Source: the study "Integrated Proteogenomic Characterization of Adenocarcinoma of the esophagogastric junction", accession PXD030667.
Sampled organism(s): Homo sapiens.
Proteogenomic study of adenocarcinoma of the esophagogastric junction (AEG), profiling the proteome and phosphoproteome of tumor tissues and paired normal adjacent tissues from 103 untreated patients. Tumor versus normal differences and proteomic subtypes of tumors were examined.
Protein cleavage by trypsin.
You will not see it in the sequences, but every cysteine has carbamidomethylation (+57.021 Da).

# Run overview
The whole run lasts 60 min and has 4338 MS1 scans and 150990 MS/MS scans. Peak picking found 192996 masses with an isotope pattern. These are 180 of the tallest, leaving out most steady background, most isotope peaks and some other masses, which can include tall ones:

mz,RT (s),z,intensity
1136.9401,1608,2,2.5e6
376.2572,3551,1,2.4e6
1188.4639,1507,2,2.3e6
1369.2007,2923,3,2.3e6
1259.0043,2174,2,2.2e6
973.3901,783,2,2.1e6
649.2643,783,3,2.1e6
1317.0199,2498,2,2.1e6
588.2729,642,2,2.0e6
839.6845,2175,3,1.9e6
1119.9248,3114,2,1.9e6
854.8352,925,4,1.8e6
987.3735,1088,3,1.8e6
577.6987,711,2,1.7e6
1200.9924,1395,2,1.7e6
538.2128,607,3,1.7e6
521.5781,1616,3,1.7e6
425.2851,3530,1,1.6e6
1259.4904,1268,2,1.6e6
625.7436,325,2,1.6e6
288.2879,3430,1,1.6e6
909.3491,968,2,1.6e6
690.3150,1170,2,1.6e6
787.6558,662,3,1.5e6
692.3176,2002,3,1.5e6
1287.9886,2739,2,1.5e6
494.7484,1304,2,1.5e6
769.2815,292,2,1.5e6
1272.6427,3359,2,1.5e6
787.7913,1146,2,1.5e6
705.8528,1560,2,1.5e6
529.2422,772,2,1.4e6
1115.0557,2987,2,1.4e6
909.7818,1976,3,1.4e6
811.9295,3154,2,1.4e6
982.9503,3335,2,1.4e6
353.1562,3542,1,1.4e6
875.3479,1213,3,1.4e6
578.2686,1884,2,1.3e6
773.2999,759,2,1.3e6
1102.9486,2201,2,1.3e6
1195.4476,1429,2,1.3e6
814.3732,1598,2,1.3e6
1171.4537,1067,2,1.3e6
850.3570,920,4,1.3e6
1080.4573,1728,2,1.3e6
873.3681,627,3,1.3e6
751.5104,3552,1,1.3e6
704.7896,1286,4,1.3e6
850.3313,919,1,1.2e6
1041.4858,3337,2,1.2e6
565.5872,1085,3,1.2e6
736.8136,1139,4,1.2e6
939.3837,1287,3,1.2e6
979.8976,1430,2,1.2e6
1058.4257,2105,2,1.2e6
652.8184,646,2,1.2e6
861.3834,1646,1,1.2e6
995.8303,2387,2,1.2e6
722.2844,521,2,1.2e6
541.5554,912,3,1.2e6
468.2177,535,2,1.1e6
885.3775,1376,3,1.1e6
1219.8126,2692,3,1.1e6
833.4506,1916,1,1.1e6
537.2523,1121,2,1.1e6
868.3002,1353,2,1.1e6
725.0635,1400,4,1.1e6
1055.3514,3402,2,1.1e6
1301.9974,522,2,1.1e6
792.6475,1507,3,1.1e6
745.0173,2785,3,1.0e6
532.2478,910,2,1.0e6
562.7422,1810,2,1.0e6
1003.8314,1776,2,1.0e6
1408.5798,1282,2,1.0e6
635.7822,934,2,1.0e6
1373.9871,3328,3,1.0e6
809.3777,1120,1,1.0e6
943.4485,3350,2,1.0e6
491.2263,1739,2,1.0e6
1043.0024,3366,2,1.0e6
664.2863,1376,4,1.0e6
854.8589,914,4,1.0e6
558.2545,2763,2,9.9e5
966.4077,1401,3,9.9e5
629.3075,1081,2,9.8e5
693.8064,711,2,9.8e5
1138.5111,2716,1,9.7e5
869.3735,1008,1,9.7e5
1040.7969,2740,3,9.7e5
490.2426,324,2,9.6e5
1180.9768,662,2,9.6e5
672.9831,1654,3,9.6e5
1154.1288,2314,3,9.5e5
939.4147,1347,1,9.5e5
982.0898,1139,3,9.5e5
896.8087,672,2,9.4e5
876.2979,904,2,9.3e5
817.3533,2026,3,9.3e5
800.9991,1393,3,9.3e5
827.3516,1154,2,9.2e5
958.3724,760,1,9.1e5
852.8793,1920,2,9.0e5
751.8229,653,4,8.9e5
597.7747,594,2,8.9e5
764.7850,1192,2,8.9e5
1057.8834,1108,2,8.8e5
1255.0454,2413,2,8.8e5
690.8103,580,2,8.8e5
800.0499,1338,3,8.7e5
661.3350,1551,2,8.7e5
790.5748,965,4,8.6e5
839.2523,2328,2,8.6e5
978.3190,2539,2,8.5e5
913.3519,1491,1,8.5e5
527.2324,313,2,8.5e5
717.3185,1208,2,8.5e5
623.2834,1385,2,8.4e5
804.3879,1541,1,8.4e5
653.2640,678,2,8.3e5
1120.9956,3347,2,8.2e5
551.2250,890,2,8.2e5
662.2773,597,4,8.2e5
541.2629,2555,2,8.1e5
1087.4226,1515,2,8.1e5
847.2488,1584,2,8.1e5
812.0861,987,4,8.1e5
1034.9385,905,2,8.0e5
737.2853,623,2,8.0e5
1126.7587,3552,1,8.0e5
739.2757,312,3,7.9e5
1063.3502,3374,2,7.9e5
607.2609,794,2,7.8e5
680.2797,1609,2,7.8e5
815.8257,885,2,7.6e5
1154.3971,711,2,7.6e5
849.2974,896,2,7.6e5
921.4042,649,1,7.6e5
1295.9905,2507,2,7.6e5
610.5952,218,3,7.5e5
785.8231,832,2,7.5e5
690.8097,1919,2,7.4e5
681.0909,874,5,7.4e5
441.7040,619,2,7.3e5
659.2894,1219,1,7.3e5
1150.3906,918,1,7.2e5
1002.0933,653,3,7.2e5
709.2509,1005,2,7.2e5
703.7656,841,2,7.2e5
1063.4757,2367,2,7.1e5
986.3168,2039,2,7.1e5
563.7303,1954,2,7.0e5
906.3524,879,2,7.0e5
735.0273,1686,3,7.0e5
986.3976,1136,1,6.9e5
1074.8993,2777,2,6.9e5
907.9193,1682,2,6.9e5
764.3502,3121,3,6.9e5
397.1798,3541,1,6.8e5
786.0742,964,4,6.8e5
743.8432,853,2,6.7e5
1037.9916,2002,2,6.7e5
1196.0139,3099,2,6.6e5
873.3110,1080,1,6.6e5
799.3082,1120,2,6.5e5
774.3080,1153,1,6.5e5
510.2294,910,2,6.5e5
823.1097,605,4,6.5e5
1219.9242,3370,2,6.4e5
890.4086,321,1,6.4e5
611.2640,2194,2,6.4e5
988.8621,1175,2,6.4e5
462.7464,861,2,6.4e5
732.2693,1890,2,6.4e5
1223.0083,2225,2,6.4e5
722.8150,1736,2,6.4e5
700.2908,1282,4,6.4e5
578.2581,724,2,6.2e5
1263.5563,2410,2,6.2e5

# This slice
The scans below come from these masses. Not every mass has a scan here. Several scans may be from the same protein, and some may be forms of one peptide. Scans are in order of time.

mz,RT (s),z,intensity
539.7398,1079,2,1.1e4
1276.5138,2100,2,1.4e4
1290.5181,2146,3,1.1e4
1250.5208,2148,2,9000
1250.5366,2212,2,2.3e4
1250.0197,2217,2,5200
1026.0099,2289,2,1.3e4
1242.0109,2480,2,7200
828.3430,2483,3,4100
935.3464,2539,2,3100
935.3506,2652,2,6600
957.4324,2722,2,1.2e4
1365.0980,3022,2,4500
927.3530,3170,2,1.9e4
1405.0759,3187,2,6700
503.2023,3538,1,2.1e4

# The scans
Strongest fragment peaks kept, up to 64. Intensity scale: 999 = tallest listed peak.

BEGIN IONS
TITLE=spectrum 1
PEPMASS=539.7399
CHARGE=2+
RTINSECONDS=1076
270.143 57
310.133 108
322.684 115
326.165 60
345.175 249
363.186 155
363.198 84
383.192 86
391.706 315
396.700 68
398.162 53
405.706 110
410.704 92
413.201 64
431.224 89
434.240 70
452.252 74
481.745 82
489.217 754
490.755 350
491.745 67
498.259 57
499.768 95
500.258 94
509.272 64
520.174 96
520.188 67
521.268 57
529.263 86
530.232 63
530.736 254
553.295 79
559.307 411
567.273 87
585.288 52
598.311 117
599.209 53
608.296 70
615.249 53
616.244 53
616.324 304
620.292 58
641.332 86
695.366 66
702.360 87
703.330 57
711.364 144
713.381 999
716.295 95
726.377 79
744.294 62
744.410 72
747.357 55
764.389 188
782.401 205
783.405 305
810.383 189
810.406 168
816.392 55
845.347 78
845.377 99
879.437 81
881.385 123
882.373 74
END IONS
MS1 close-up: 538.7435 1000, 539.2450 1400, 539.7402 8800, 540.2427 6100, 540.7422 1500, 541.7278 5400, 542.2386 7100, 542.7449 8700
Candidate: TPS[+79.9663]PGPVESK (0.99)
Protein: Protein FAM83B (FAM83B, Q5T0W9)
Matched peaks:
345.175,y3-H2O+
363.186,y3+
383.192,GPVE internal
391.706,y8-H3PO4++
413.201,PVES internal
489.217,y9++
490.755,parent-H3PO4++
520.174,b5+
530.736,parent-H2O++
559.307,y5+
567.273,PGPVES internal
598.311,y6-H2O+
599.209,b6-H2O+
615.249,PS[+79.9663]PGPV internal
616.324,y6+
695.366,y7-H2O+
713.381,y7+
716.295,b7+
747.357,b8-H3PO4+
782.401,y8-H3PO4+
845.347,b8+
879.437,y9-H3PO4+

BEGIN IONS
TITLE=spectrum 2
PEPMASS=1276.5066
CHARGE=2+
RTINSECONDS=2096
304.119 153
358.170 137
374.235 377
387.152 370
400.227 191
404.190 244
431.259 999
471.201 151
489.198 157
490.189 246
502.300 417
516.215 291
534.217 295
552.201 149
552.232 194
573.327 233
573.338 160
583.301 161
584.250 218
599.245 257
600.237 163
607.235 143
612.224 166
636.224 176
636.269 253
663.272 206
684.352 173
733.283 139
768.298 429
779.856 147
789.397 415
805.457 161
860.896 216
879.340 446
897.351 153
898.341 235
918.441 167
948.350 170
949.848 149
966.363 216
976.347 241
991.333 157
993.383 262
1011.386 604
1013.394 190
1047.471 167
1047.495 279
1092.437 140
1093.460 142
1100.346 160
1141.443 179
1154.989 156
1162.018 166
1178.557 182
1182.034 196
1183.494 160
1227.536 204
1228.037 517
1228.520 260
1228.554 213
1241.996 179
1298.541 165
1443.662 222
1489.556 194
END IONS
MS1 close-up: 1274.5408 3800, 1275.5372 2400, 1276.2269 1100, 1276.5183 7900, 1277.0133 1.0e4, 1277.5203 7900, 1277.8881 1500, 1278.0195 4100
Candidate: ESSTFTDENPSET[+79.9663]EESEAAGGIGK (0.60) or ESSTFTDENPS[+79.9663]ETEESEAAGGIGK (0.40)
Localization is not certain.
Protein: Isoform 3 of Ligand-dependent corepressor (LCOR, Q96JN0-3)
Matched peaks, taking the likeliest candidate:
304.119,b3+
374.235,y4+
387.152,b4-H2O+
431.259,y5+
502.300,y6+
534.217,b5-H2O+
552.232,b5+
573.338,y7+
768.298,b7+
789.397,y9+
879.340,b8-H2O+
897.351,b8+
918.441,y10+
993.383,b9-H2O+
1011.386,b9+
1047.495,y11+
1227.536,parent-H3PO4++
1228.037,parent-H3PO4++ isotope
1228.520,y12+
1443.662,y15-H3PO4+

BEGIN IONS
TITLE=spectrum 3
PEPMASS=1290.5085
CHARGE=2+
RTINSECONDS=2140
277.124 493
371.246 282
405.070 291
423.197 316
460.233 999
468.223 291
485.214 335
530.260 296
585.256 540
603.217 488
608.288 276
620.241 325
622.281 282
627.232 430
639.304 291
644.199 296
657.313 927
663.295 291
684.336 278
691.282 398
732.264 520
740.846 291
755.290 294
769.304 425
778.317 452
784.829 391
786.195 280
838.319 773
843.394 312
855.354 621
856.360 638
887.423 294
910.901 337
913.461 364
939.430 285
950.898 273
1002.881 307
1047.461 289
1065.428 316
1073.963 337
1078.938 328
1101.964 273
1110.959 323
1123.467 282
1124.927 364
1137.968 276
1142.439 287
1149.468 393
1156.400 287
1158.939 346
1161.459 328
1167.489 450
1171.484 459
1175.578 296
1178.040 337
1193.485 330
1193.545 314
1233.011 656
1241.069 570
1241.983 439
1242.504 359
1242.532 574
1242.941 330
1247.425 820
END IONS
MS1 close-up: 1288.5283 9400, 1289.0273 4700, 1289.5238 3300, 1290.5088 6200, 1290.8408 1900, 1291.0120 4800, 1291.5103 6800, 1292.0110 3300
Candidate: QGADREES[+79.9663]PMTGVCVQQS[+79.9663]PVASS (0.85) or none of these (0.15)
Protein: Dual specificity tyrosine-phosphorylation-regulated kinase 1A (DYRK1A, Q13627)
Matched peaks:
460.233,y5+
627.232,y6+
657.313,y7-H3PO4+
755.290,y7+
769.304,b7-NH3+
855.354,b8-H3PO4+
856.360,b8-H3PO4+ isotope
1142.439,y10+
1158.939,b20++

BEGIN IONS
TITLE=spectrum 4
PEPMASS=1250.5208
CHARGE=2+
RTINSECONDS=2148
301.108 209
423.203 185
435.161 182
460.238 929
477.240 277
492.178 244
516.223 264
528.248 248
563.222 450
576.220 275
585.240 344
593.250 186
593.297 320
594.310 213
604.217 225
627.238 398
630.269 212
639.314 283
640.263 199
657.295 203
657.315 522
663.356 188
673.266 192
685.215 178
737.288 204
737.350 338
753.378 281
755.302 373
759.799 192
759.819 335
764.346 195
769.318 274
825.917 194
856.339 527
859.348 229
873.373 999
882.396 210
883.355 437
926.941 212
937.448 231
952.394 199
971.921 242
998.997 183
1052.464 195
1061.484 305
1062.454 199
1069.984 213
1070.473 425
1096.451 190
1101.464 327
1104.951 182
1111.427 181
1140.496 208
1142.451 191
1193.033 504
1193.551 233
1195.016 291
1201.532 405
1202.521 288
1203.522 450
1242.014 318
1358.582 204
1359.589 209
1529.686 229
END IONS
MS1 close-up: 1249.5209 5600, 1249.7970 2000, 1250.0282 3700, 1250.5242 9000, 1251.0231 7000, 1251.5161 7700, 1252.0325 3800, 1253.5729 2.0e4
Compared with scan 3, this peptide measures about 79.98 Da lighter. Shared peaks include that scan's y5+, y6+, y7+ and y10+.
Candidate: QGADREESPMTGVCVQQS[+79.9663]PVASS (0.99)
Protein: Dual specificity tyrosine-phosphorylation-regulated kinase 1A (DYRK1A, Q13627)
Matched peaks:
435.161,S[+79.9663]PVA internal
460.238,y5+
516.223,CVQQ internal
528.248,b5+
593.250,b11-NH3++
627.238,y6+
630.269,b12++
640.263,b6-NH3+
657.295,b6+
657.315,y7-H3PO4+
737.288,y7-H2O+
755.302,y7+
759.819,b14++
769.318,b7-NH3+
856.339,b8-NH3+
873.373,b8+
883.355,y8+
952.394,b9-H2O+
971.921,b18-H3PO4++
1069.984,b20-H3PO4++
1101.464,b10+
1142.451,y10+
1201.532,parent-H3PO4++
1202.521,b11+
1242.014,parent-NH3++
1358.582,b13+
1359.589,b13+ isotope
1529.686,y15-H3PO4+

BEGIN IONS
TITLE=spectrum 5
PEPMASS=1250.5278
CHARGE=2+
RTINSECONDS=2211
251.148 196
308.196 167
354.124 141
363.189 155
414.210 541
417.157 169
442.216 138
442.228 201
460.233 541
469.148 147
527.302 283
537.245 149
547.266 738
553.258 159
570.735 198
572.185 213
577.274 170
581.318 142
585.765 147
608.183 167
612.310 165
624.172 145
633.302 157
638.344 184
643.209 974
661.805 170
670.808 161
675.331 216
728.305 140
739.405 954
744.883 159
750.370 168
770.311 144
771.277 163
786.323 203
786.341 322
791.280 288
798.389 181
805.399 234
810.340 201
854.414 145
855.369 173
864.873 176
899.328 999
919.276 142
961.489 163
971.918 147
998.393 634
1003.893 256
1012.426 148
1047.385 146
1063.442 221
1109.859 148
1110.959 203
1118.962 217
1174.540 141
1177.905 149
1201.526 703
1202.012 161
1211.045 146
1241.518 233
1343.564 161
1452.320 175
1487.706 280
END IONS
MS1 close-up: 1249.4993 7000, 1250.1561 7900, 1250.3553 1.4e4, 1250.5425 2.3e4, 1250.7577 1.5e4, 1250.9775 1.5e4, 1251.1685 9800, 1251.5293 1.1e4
Against scan 3, the neutral mass is about 79.96 Da lighter. Shared peaks include that scan's y5+. Moved by the same mass, divided by the ion's charge: scan 3's b20++ to 1118.962, y6+ to 547.266, y7+ to 675.331.
Candidate: QGADREES[+79.9663]PMTGVCVQQSPVASS (0.85) or none of these (0.15)
Protein: Dual specificity tyrosine-phosphorylation-regulated kinase 1A (DYRK1A, Q13627)
Matched peaks:
363.189,y4+
442.228,y5-H2O+
460.233,y5+
547.266,y6+
670.808,b13-H3PO4++
675.331,y7+
786.341,b7+
791.280,b14-NH3++
855.369,b8-H3PO4+
971.918,b18-H3PO4++
1118.962,b20++
1201.526,parent-H3PO4++
1241.518,parent-H2O++

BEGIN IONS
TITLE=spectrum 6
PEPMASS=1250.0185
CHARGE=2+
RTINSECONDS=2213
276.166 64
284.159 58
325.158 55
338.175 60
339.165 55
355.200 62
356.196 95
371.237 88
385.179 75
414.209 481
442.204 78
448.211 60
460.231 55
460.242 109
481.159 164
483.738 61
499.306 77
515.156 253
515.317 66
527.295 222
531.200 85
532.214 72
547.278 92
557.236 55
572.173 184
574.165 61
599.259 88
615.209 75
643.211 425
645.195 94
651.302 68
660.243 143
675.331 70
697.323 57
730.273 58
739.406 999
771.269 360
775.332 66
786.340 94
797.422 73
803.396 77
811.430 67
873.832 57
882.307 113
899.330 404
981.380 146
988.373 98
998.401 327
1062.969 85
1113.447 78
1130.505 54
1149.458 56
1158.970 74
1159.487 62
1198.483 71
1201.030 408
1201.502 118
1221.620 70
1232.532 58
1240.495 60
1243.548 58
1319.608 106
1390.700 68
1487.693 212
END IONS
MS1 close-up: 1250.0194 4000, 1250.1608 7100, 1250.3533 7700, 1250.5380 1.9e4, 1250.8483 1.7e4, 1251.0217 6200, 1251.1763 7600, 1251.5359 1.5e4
Relative to scan 5, this peptide measures about 1.02 Da lighter. The peaks in common include that scan's y5+, y6+ and y7+.
Candidate: [-17.0265]-QGADREES[+79.9663]PM[+15.9949]TGVCVQQSPVASS (0.55) or [-17.0265]-QGADREESPM[+15.9949]T[+79.9663]GVCVQQSPVASS (0.15) or [-17.0265]-QGADREESPM[+15.9949]TGVCVQQS[+79.9663]PVASS (0.15)
Localization is not certain.
Protein: Dual specificity tyrosine-phosphorylation-regulated kinase 1A (DYRK1A, Q13627)
Matched peaks, taking the likeliest candidate:
460.242,y5+
547.278,y6+
675.331,y7+
803.396,y8+
1201.030,parent-H3PO4++
1240.495,b12-H3PO4+
1319.608,y13+

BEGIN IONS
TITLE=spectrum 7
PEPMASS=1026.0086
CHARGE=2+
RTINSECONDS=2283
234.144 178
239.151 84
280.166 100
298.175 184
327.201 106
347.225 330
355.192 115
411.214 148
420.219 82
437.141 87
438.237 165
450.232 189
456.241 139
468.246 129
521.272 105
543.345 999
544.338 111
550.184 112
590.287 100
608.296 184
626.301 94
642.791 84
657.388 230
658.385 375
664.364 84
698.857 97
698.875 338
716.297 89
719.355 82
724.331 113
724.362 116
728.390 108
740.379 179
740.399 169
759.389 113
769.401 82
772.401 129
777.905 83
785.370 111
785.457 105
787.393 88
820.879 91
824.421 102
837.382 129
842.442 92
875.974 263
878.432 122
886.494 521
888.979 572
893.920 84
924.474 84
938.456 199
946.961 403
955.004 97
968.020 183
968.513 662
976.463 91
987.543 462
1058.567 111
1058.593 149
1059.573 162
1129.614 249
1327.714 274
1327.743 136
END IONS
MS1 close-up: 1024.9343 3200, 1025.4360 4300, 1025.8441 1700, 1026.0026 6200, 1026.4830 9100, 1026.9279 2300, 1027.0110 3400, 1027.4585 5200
Candidate: ASPVTTS[+79.9663]PTAATTQNPVLSK (0.95)
Protein: Isoform 3 of Ligand-dependent corepressor (LCOR, Q96JN0-3) (or a close relative)
Matched peaks:
234.144,y2+
280.166,PVT-H2O internal
298.175,PVT internal
327.201,a4+
347.225,y3+
355.192,b4+
437.141,S[+79.9663]PTA internal
438.237,b5-H2O+
456.241,b5+
521.272,y10-NH3++
543.345,y5+
626.301,b7-H3PO4+
657.388,y6+
664.364,y13++
698.875,y14-H3PO4++
785.457,y7+
824.421,b9-H3PO4+
886.494,y8+
938.456,y18-NH3++
946.961,y18++
987.543,y9+
1058.593,y10+
1129.614,y11+
1327.714,y13+

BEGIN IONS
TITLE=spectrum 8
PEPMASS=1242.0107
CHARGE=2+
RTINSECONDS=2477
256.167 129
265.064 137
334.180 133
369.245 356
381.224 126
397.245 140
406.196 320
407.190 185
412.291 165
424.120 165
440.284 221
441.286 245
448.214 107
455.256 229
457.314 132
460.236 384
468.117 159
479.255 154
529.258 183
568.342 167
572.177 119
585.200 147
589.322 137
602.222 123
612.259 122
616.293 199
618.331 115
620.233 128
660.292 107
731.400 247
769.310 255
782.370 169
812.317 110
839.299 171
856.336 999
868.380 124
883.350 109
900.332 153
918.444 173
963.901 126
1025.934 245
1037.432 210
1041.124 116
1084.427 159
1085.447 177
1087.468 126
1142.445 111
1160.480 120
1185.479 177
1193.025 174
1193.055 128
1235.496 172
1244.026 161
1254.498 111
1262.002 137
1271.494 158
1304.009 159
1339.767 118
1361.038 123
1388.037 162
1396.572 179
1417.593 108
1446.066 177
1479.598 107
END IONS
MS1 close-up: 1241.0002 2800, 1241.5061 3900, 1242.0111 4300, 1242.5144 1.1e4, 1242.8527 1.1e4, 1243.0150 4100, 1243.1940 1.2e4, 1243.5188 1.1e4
Against scan 4, this peptide measures about 17.02 Da lighter. Shared peaks include that scan's y5+, y8+ and y10+. Shifted by that mass: scan 4's b8+ to 856.336, b10+ to 1084.427, b11+ to 1185.479.
Candidate: [-17.0265]-QGADREESPMTGVCVQQS[+79.9663]PVASS (0.90)
Protein: Dual specificity tyrosine-phosphorylation-regulated kinase 1A (DYRK1A, Q13627)
Matched peaks:
424.120,QQS[+79.9663] internal
460.236,y5+
529.258,y6-H3PO4+
769.310,b7+
856.336,b8+
883.350,y8+
1084.427,b10+
1142.445,y10+
1185.479,b11+
1193.025,parent-H3PO4++

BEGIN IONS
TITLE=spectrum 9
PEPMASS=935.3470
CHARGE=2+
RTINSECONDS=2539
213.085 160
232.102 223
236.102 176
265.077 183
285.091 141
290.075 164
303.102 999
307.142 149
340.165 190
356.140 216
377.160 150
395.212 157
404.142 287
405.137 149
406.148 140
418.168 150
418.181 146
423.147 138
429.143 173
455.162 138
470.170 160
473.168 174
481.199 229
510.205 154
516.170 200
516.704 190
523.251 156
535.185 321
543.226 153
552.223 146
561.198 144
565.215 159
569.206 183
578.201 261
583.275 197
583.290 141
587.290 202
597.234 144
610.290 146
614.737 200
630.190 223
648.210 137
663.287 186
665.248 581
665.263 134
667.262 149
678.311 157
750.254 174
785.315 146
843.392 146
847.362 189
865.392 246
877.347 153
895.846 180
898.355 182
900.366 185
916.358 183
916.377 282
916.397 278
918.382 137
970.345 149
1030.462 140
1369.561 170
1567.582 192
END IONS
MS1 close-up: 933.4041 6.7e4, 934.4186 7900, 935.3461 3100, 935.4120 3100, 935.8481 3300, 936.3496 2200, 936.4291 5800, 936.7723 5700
Candidate: [+42.0106]-METSSM[+15.9949]LS[+79.9663]SLNDECK (0.35) or [+42.0106]-METSSM[+15.9949]LSS[+79.9663]LNDECK (0.35) or [+42.0106]-METS[+79.9663]SM[+15.9949]LSSLNDECK (0.10) or [+42.0106]-METSS[+79.9663]M[+15.9949]LSSLNDECK (0.05)
Localization is not certain.
Protein: Protein FAM83B (FAM83B, Q5T0W9)
Matched peaks, taking the likeliest candidate:
285.091,b2-H2O+
303.102,b2+
307.142,y2+
404.142,b3+
418.181,y3-H2O+
473.168,b4-H2O+
665.263,y5+
847.362,y7-H2O+
1567.582,y13+

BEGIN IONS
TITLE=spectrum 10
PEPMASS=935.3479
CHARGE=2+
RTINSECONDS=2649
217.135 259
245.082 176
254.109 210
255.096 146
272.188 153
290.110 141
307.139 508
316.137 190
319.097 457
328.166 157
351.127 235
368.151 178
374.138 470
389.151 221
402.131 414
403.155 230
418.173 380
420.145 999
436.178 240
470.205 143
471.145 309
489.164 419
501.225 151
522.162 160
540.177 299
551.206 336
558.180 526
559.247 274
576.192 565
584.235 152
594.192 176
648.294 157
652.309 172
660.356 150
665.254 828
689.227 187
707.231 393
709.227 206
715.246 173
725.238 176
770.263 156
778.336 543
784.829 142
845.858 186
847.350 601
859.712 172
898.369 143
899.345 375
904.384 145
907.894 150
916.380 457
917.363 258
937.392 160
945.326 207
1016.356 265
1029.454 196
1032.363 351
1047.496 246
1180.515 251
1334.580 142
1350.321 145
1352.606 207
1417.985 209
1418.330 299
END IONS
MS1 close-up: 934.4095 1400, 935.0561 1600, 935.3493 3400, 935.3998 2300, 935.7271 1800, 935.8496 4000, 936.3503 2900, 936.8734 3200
Candidate: [+42.0106]-M[+15.9949]ETSSMLSS[+79.9663]LNDECK (0.90) or [+42.0106]-M[+15.9949]ETSSMLS[+79.9663]SLNDECK (0.10)
Localization is not certain.
Protein: Protein FAM83B (FAM83B, Q5T0W9)
Matched peaks, taking the likeliest candidate:
255.096,b2-CH4SO+
290.110,y2-NH3+
307.139,y2+
319.097,b2+
402.131,b3-H2O+
418.173,y3-H2O+
420.145,b3+
436.178,y3+
489.164,b4-H2O+
551.206,y4+
576.192,b5-H2O+
594.192,b5+
665.254,y5+
707.231,b6-H2O+
725.238,b6+
778.336,y6+
847.350,y7-H3PO4+
945.326,y7+
1032.363,y8+
1047.496,y9-H3PO4+
1352.606,y12-H3PO4+

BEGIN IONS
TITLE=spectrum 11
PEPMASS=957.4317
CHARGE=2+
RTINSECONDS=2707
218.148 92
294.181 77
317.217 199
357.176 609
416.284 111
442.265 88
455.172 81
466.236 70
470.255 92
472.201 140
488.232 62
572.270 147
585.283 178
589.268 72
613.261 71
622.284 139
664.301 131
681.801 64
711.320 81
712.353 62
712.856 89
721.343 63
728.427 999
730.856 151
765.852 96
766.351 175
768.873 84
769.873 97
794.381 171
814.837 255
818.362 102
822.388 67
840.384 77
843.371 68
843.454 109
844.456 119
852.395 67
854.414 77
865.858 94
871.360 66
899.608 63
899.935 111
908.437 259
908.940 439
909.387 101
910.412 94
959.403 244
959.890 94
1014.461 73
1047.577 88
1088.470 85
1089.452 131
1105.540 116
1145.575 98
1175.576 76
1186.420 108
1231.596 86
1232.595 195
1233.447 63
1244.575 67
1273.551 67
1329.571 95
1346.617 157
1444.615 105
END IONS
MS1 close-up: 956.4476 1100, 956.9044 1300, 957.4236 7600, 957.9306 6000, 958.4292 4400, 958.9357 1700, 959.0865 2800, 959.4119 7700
Candidate: LDQLDGS[+79.9663]FDDPNTVVAK (0.99)
Protein: Protein Hook homolog 1 (HOOK1, Q9UJC3)
Matched peaks:
218.148,y2+
317.217,y3+
357.176,b3+
416.284,y4+
442.265,a4+
470.255,b4+
472.201,DQLD internal
585.283,b5+
711.320,b7-H3PO4+
728.427,y7+
794.381,y15-H3PO4++
843.371,y15++
843.454,y8+
908.437,parent-H3PO4++
908.940,parent-H3PO4++ isotope
1105.540,y10+
1186.420,b10+
1231.596,y12-H3PO4+
1329.571,y12+
1346.617,y13-H3PO4+
1444.615,y13+

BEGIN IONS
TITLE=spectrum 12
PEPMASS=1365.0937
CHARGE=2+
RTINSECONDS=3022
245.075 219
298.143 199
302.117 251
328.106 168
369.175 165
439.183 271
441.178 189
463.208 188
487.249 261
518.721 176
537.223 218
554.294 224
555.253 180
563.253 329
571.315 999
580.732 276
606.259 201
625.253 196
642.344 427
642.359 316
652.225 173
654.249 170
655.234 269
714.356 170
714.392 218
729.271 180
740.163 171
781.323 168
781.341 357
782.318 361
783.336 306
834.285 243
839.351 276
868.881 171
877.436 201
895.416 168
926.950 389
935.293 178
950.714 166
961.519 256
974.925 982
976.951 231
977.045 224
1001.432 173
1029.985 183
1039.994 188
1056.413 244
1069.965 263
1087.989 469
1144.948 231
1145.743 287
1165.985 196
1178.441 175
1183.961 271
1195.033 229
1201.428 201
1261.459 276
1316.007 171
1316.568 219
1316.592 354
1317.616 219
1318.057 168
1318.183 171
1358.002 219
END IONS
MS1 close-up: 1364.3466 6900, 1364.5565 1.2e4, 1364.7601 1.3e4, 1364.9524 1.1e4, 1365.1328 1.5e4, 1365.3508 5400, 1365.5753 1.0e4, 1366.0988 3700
Candidate: NLDPDPEPPSPDS[+79.9663]PTETFAAPAEVR (0.60) or NLDPDPEPPSPDSPT[+79.9663]ETFAAPAEVR (0.15) or NLDPDPEPPS[+79.9663]PDSPTETFAAPAEVR (0.10) or none of these (0.15)
Localization is not certain.
Protein: Spindlin interactor and repressor of chromatin-binding protein (SPINDOC, Q9BUA3)
Matched peaks, taking the likeliest candidate:
298.143,PAE internal
369.175,APAE internal
439.183,PDPE internal
537.223,b5-H2O+
554.294,y5-NH3+
571.315,y5+
642.359,y6+
781.341,b7+
868.881,y16-H2O++
877.436,y17-H3PO4++
961.519,y9+
974.925,y18++
1087.989,y20++

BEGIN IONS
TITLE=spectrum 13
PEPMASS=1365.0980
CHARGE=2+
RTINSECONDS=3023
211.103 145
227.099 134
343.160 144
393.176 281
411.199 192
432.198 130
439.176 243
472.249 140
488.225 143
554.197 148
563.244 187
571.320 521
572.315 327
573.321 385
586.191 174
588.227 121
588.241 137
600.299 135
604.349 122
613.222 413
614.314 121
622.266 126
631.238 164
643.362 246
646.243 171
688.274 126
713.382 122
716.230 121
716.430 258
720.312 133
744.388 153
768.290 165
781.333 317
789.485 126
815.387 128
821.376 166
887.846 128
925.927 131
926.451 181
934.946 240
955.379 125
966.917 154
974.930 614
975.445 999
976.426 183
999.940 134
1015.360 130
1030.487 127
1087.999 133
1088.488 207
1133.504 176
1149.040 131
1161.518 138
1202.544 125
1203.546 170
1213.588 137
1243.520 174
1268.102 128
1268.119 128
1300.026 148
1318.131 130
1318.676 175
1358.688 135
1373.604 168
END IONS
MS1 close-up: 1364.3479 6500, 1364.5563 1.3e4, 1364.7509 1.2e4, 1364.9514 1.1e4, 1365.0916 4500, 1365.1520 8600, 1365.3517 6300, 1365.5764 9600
Candidate: NLDPDPEPPSPDS[+79.9663]PTETFAAPAEVR (0.35) or NLDPDPEPPSPDSPTET[+79.9663]FAAPAEVR (0.30) or NLDPDPEPPS[+79.9663]PDSPTETFAAPAEVR (0.10) or NLDPDPEPPSPDSPT[+79.9663]ETFAAPAEVR (0.10)
Localization is not certain.
Protein: Spindlin interactor and repressor of chromatin-binding protein (SPINDOC, Q9BUA3)
Matched peaks, taking the likeliest candidate:
343.160,b3+
571.320,y5+
713.382,y7+
781.333,b7+
974.930,y18++
975.445,b9+
1087.999,y20++
1202.544,y23-H3PO4++

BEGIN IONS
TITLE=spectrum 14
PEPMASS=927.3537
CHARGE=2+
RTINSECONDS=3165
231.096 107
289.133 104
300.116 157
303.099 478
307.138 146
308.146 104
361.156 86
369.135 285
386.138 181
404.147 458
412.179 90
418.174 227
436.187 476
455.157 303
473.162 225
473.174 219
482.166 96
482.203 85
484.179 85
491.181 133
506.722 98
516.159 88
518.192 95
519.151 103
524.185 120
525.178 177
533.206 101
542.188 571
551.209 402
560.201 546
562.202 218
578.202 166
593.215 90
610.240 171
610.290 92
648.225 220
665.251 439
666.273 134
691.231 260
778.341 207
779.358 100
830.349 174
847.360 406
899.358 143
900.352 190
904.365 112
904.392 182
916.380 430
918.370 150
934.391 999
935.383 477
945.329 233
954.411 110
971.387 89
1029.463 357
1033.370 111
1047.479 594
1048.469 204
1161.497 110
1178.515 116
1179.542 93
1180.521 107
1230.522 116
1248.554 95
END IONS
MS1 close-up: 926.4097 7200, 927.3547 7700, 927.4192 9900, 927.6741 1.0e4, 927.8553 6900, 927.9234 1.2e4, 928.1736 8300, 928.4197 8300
Compared with scan 10, this peptide measures about 15.99 Da lighter. Recurring here: scan 10's y2+, y3+, y4+, y5+, y6+ and y7+. Shifted by that mass: scan 10's b3+ to 404.147, b5+ to 578.202.
Candidate: [+42.0106]-METSSMLSS[+79.9663]LNDECK (0.95)
Protein: Protein FAM83B (FAM83B, Q5T0W9)
Matched peaks:
231.096,ET internal
289.133,y2-H2O+
303.099,b2+
307.138,y2+
386.138,b3-H2O+
404.147,b3+
418.174,y3-H2O+
436.187,y3+
473.162,b4-H2O+
473.174,y7++
491.181,b4+
519.151,NDEC internal
533.206,y4-H2O+
551.209,y4+
560.201,b5-H2O+
578.202,b5+
648.225,y5-NH3+
665.251,y5+
691.231,b6-H2O+
778.341,y6+
847.360,y7-H3PO4+
934.391,y8-H3PO4+
945.329,y7+
1047.479,y9-H3PO4+
1178.515,y10-H3PO4+

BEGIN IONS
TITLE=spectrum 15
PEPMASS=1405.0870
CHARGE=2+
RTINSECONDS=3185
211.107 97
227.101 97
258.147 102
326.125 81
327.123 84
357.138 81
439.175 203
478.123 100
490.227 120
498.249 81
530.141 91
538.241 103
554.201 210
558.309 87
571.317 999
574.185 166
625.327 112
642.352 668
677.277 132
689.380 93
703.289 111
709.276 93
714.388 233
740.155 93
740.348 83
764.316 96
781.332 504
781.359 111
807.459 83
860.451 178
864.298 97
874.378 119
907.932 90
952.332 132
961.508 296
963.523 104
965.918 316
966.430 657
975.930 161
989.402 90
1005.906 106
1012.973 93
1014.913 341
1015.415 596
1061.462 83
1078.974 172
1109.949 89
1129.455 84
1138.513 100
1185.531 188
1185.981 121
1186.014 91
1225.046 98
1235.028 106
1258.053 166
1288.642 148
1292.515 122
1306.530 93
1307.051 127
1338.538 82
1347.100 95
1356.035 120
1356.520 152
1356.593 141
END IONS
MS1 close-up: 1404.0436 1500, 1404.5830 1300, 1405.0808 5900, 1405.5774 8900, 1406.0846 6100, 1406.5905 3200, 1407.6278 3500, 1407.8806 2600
Candidate: NLDPDPEPPS[+79.9663]PDS[+79.9663]PTETFAAPAEVR (0.90)
Protein: Spindlin interactor and repressor of chromatin-binding protein (SPINDOC, Q9BUA3)
Matched peaks:
211.107,b2-NH3+
571.317,y5+
574.185,PPS[+79.9663]PD internal
625.327,y6-NH3+
642.352,y6+
781.332,b7+
860.451,y8+
961.508,y9+
965.918,y18-H3PO4++
1005.906,y18-H2O++
1014.913,y18++
1015.415,y18++ isotope
1078.974,y20-H3PO4++
1288.642,y12+

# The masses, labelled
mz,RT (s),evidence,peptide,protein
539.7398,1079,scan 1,TPS[+79.9663]PGPVESK,FAM83B
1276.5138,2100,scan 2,ESSTFTDENPSET[+79.9663]EESEAAGGIGK (site uncertain),LCOR
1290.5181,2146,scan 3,QGADREES[+79.9663]PMTGVCVQQS[+79.9663]PVASS,DYRK1A
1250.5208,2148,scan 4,QGADREESPMTGVCVQQS[+79.9663]PVASS,DYRK1A
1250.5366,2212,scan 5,QGADREES[+79.9663]PMTGVCVQQSPVASS,DYRK1A
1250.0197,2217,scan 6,[-17.0265]-QGADREES[+79.9663]PM[+15.9949]TGVCVQQSPVASS (site uncertain),DYRK1A
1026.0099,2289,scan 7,ASPVTTS[+79.9663]PTAATTQNPVLSK,LCOR (or a close relative)
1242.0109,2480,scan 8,[-17.0265]-QGADREESPMTGVCVQQS[+79.9663]PVASS,DYRK1A
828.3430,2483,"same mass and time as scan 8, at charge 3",[-17.0265]-QGADREESPMTGVCVQQS[+79.9663]PVASS,DYRK1A
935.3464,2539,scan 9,[+42.0106]-METSSM[+15.9949]LS[+79.9663]SLNDECK (site uncertain),FAM83B
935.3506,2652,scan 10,[+42.0106]-M[+15.9949]ETSSMLSS[+79.9663]LNDECK (site uncertain),FAM83B
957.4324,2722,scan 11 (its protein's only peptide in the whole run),LDQLDGS[+79.9663]FDDPNTVVAK,HOOK1 (rests on one peptide)
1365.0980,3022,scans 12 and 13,NLDPDPEPPSPDS[+79.9663]PTETFAAPAEVR (site uncertain),SPINDOC
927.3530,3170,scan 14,[+42.0106]-METSSMLSS[+79.9663]LNDECK,FAM83B
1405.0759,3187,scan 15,NLDPDPEPPS[+79.9663]PDS[+79.9663]PTETFAAPAEVR,SPINDOC
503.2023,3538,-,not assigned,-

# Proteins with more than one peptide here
- Scans 1, 9, 10 and 14: 2 peptides of Protein FAM83B (FAM83B, Q5T0W9). These scans cover residues 1-15 and 867-876 of its 1011 residues.
- Scans 2 and 7: 2 peptides of Isoform 3 of Ligand-dependent corepressor (LCOR, Q96JN0-3). These scans cover residues 36-55 and 749-772 of its 1557 residues. 1 of the peptides could also come from a close relative.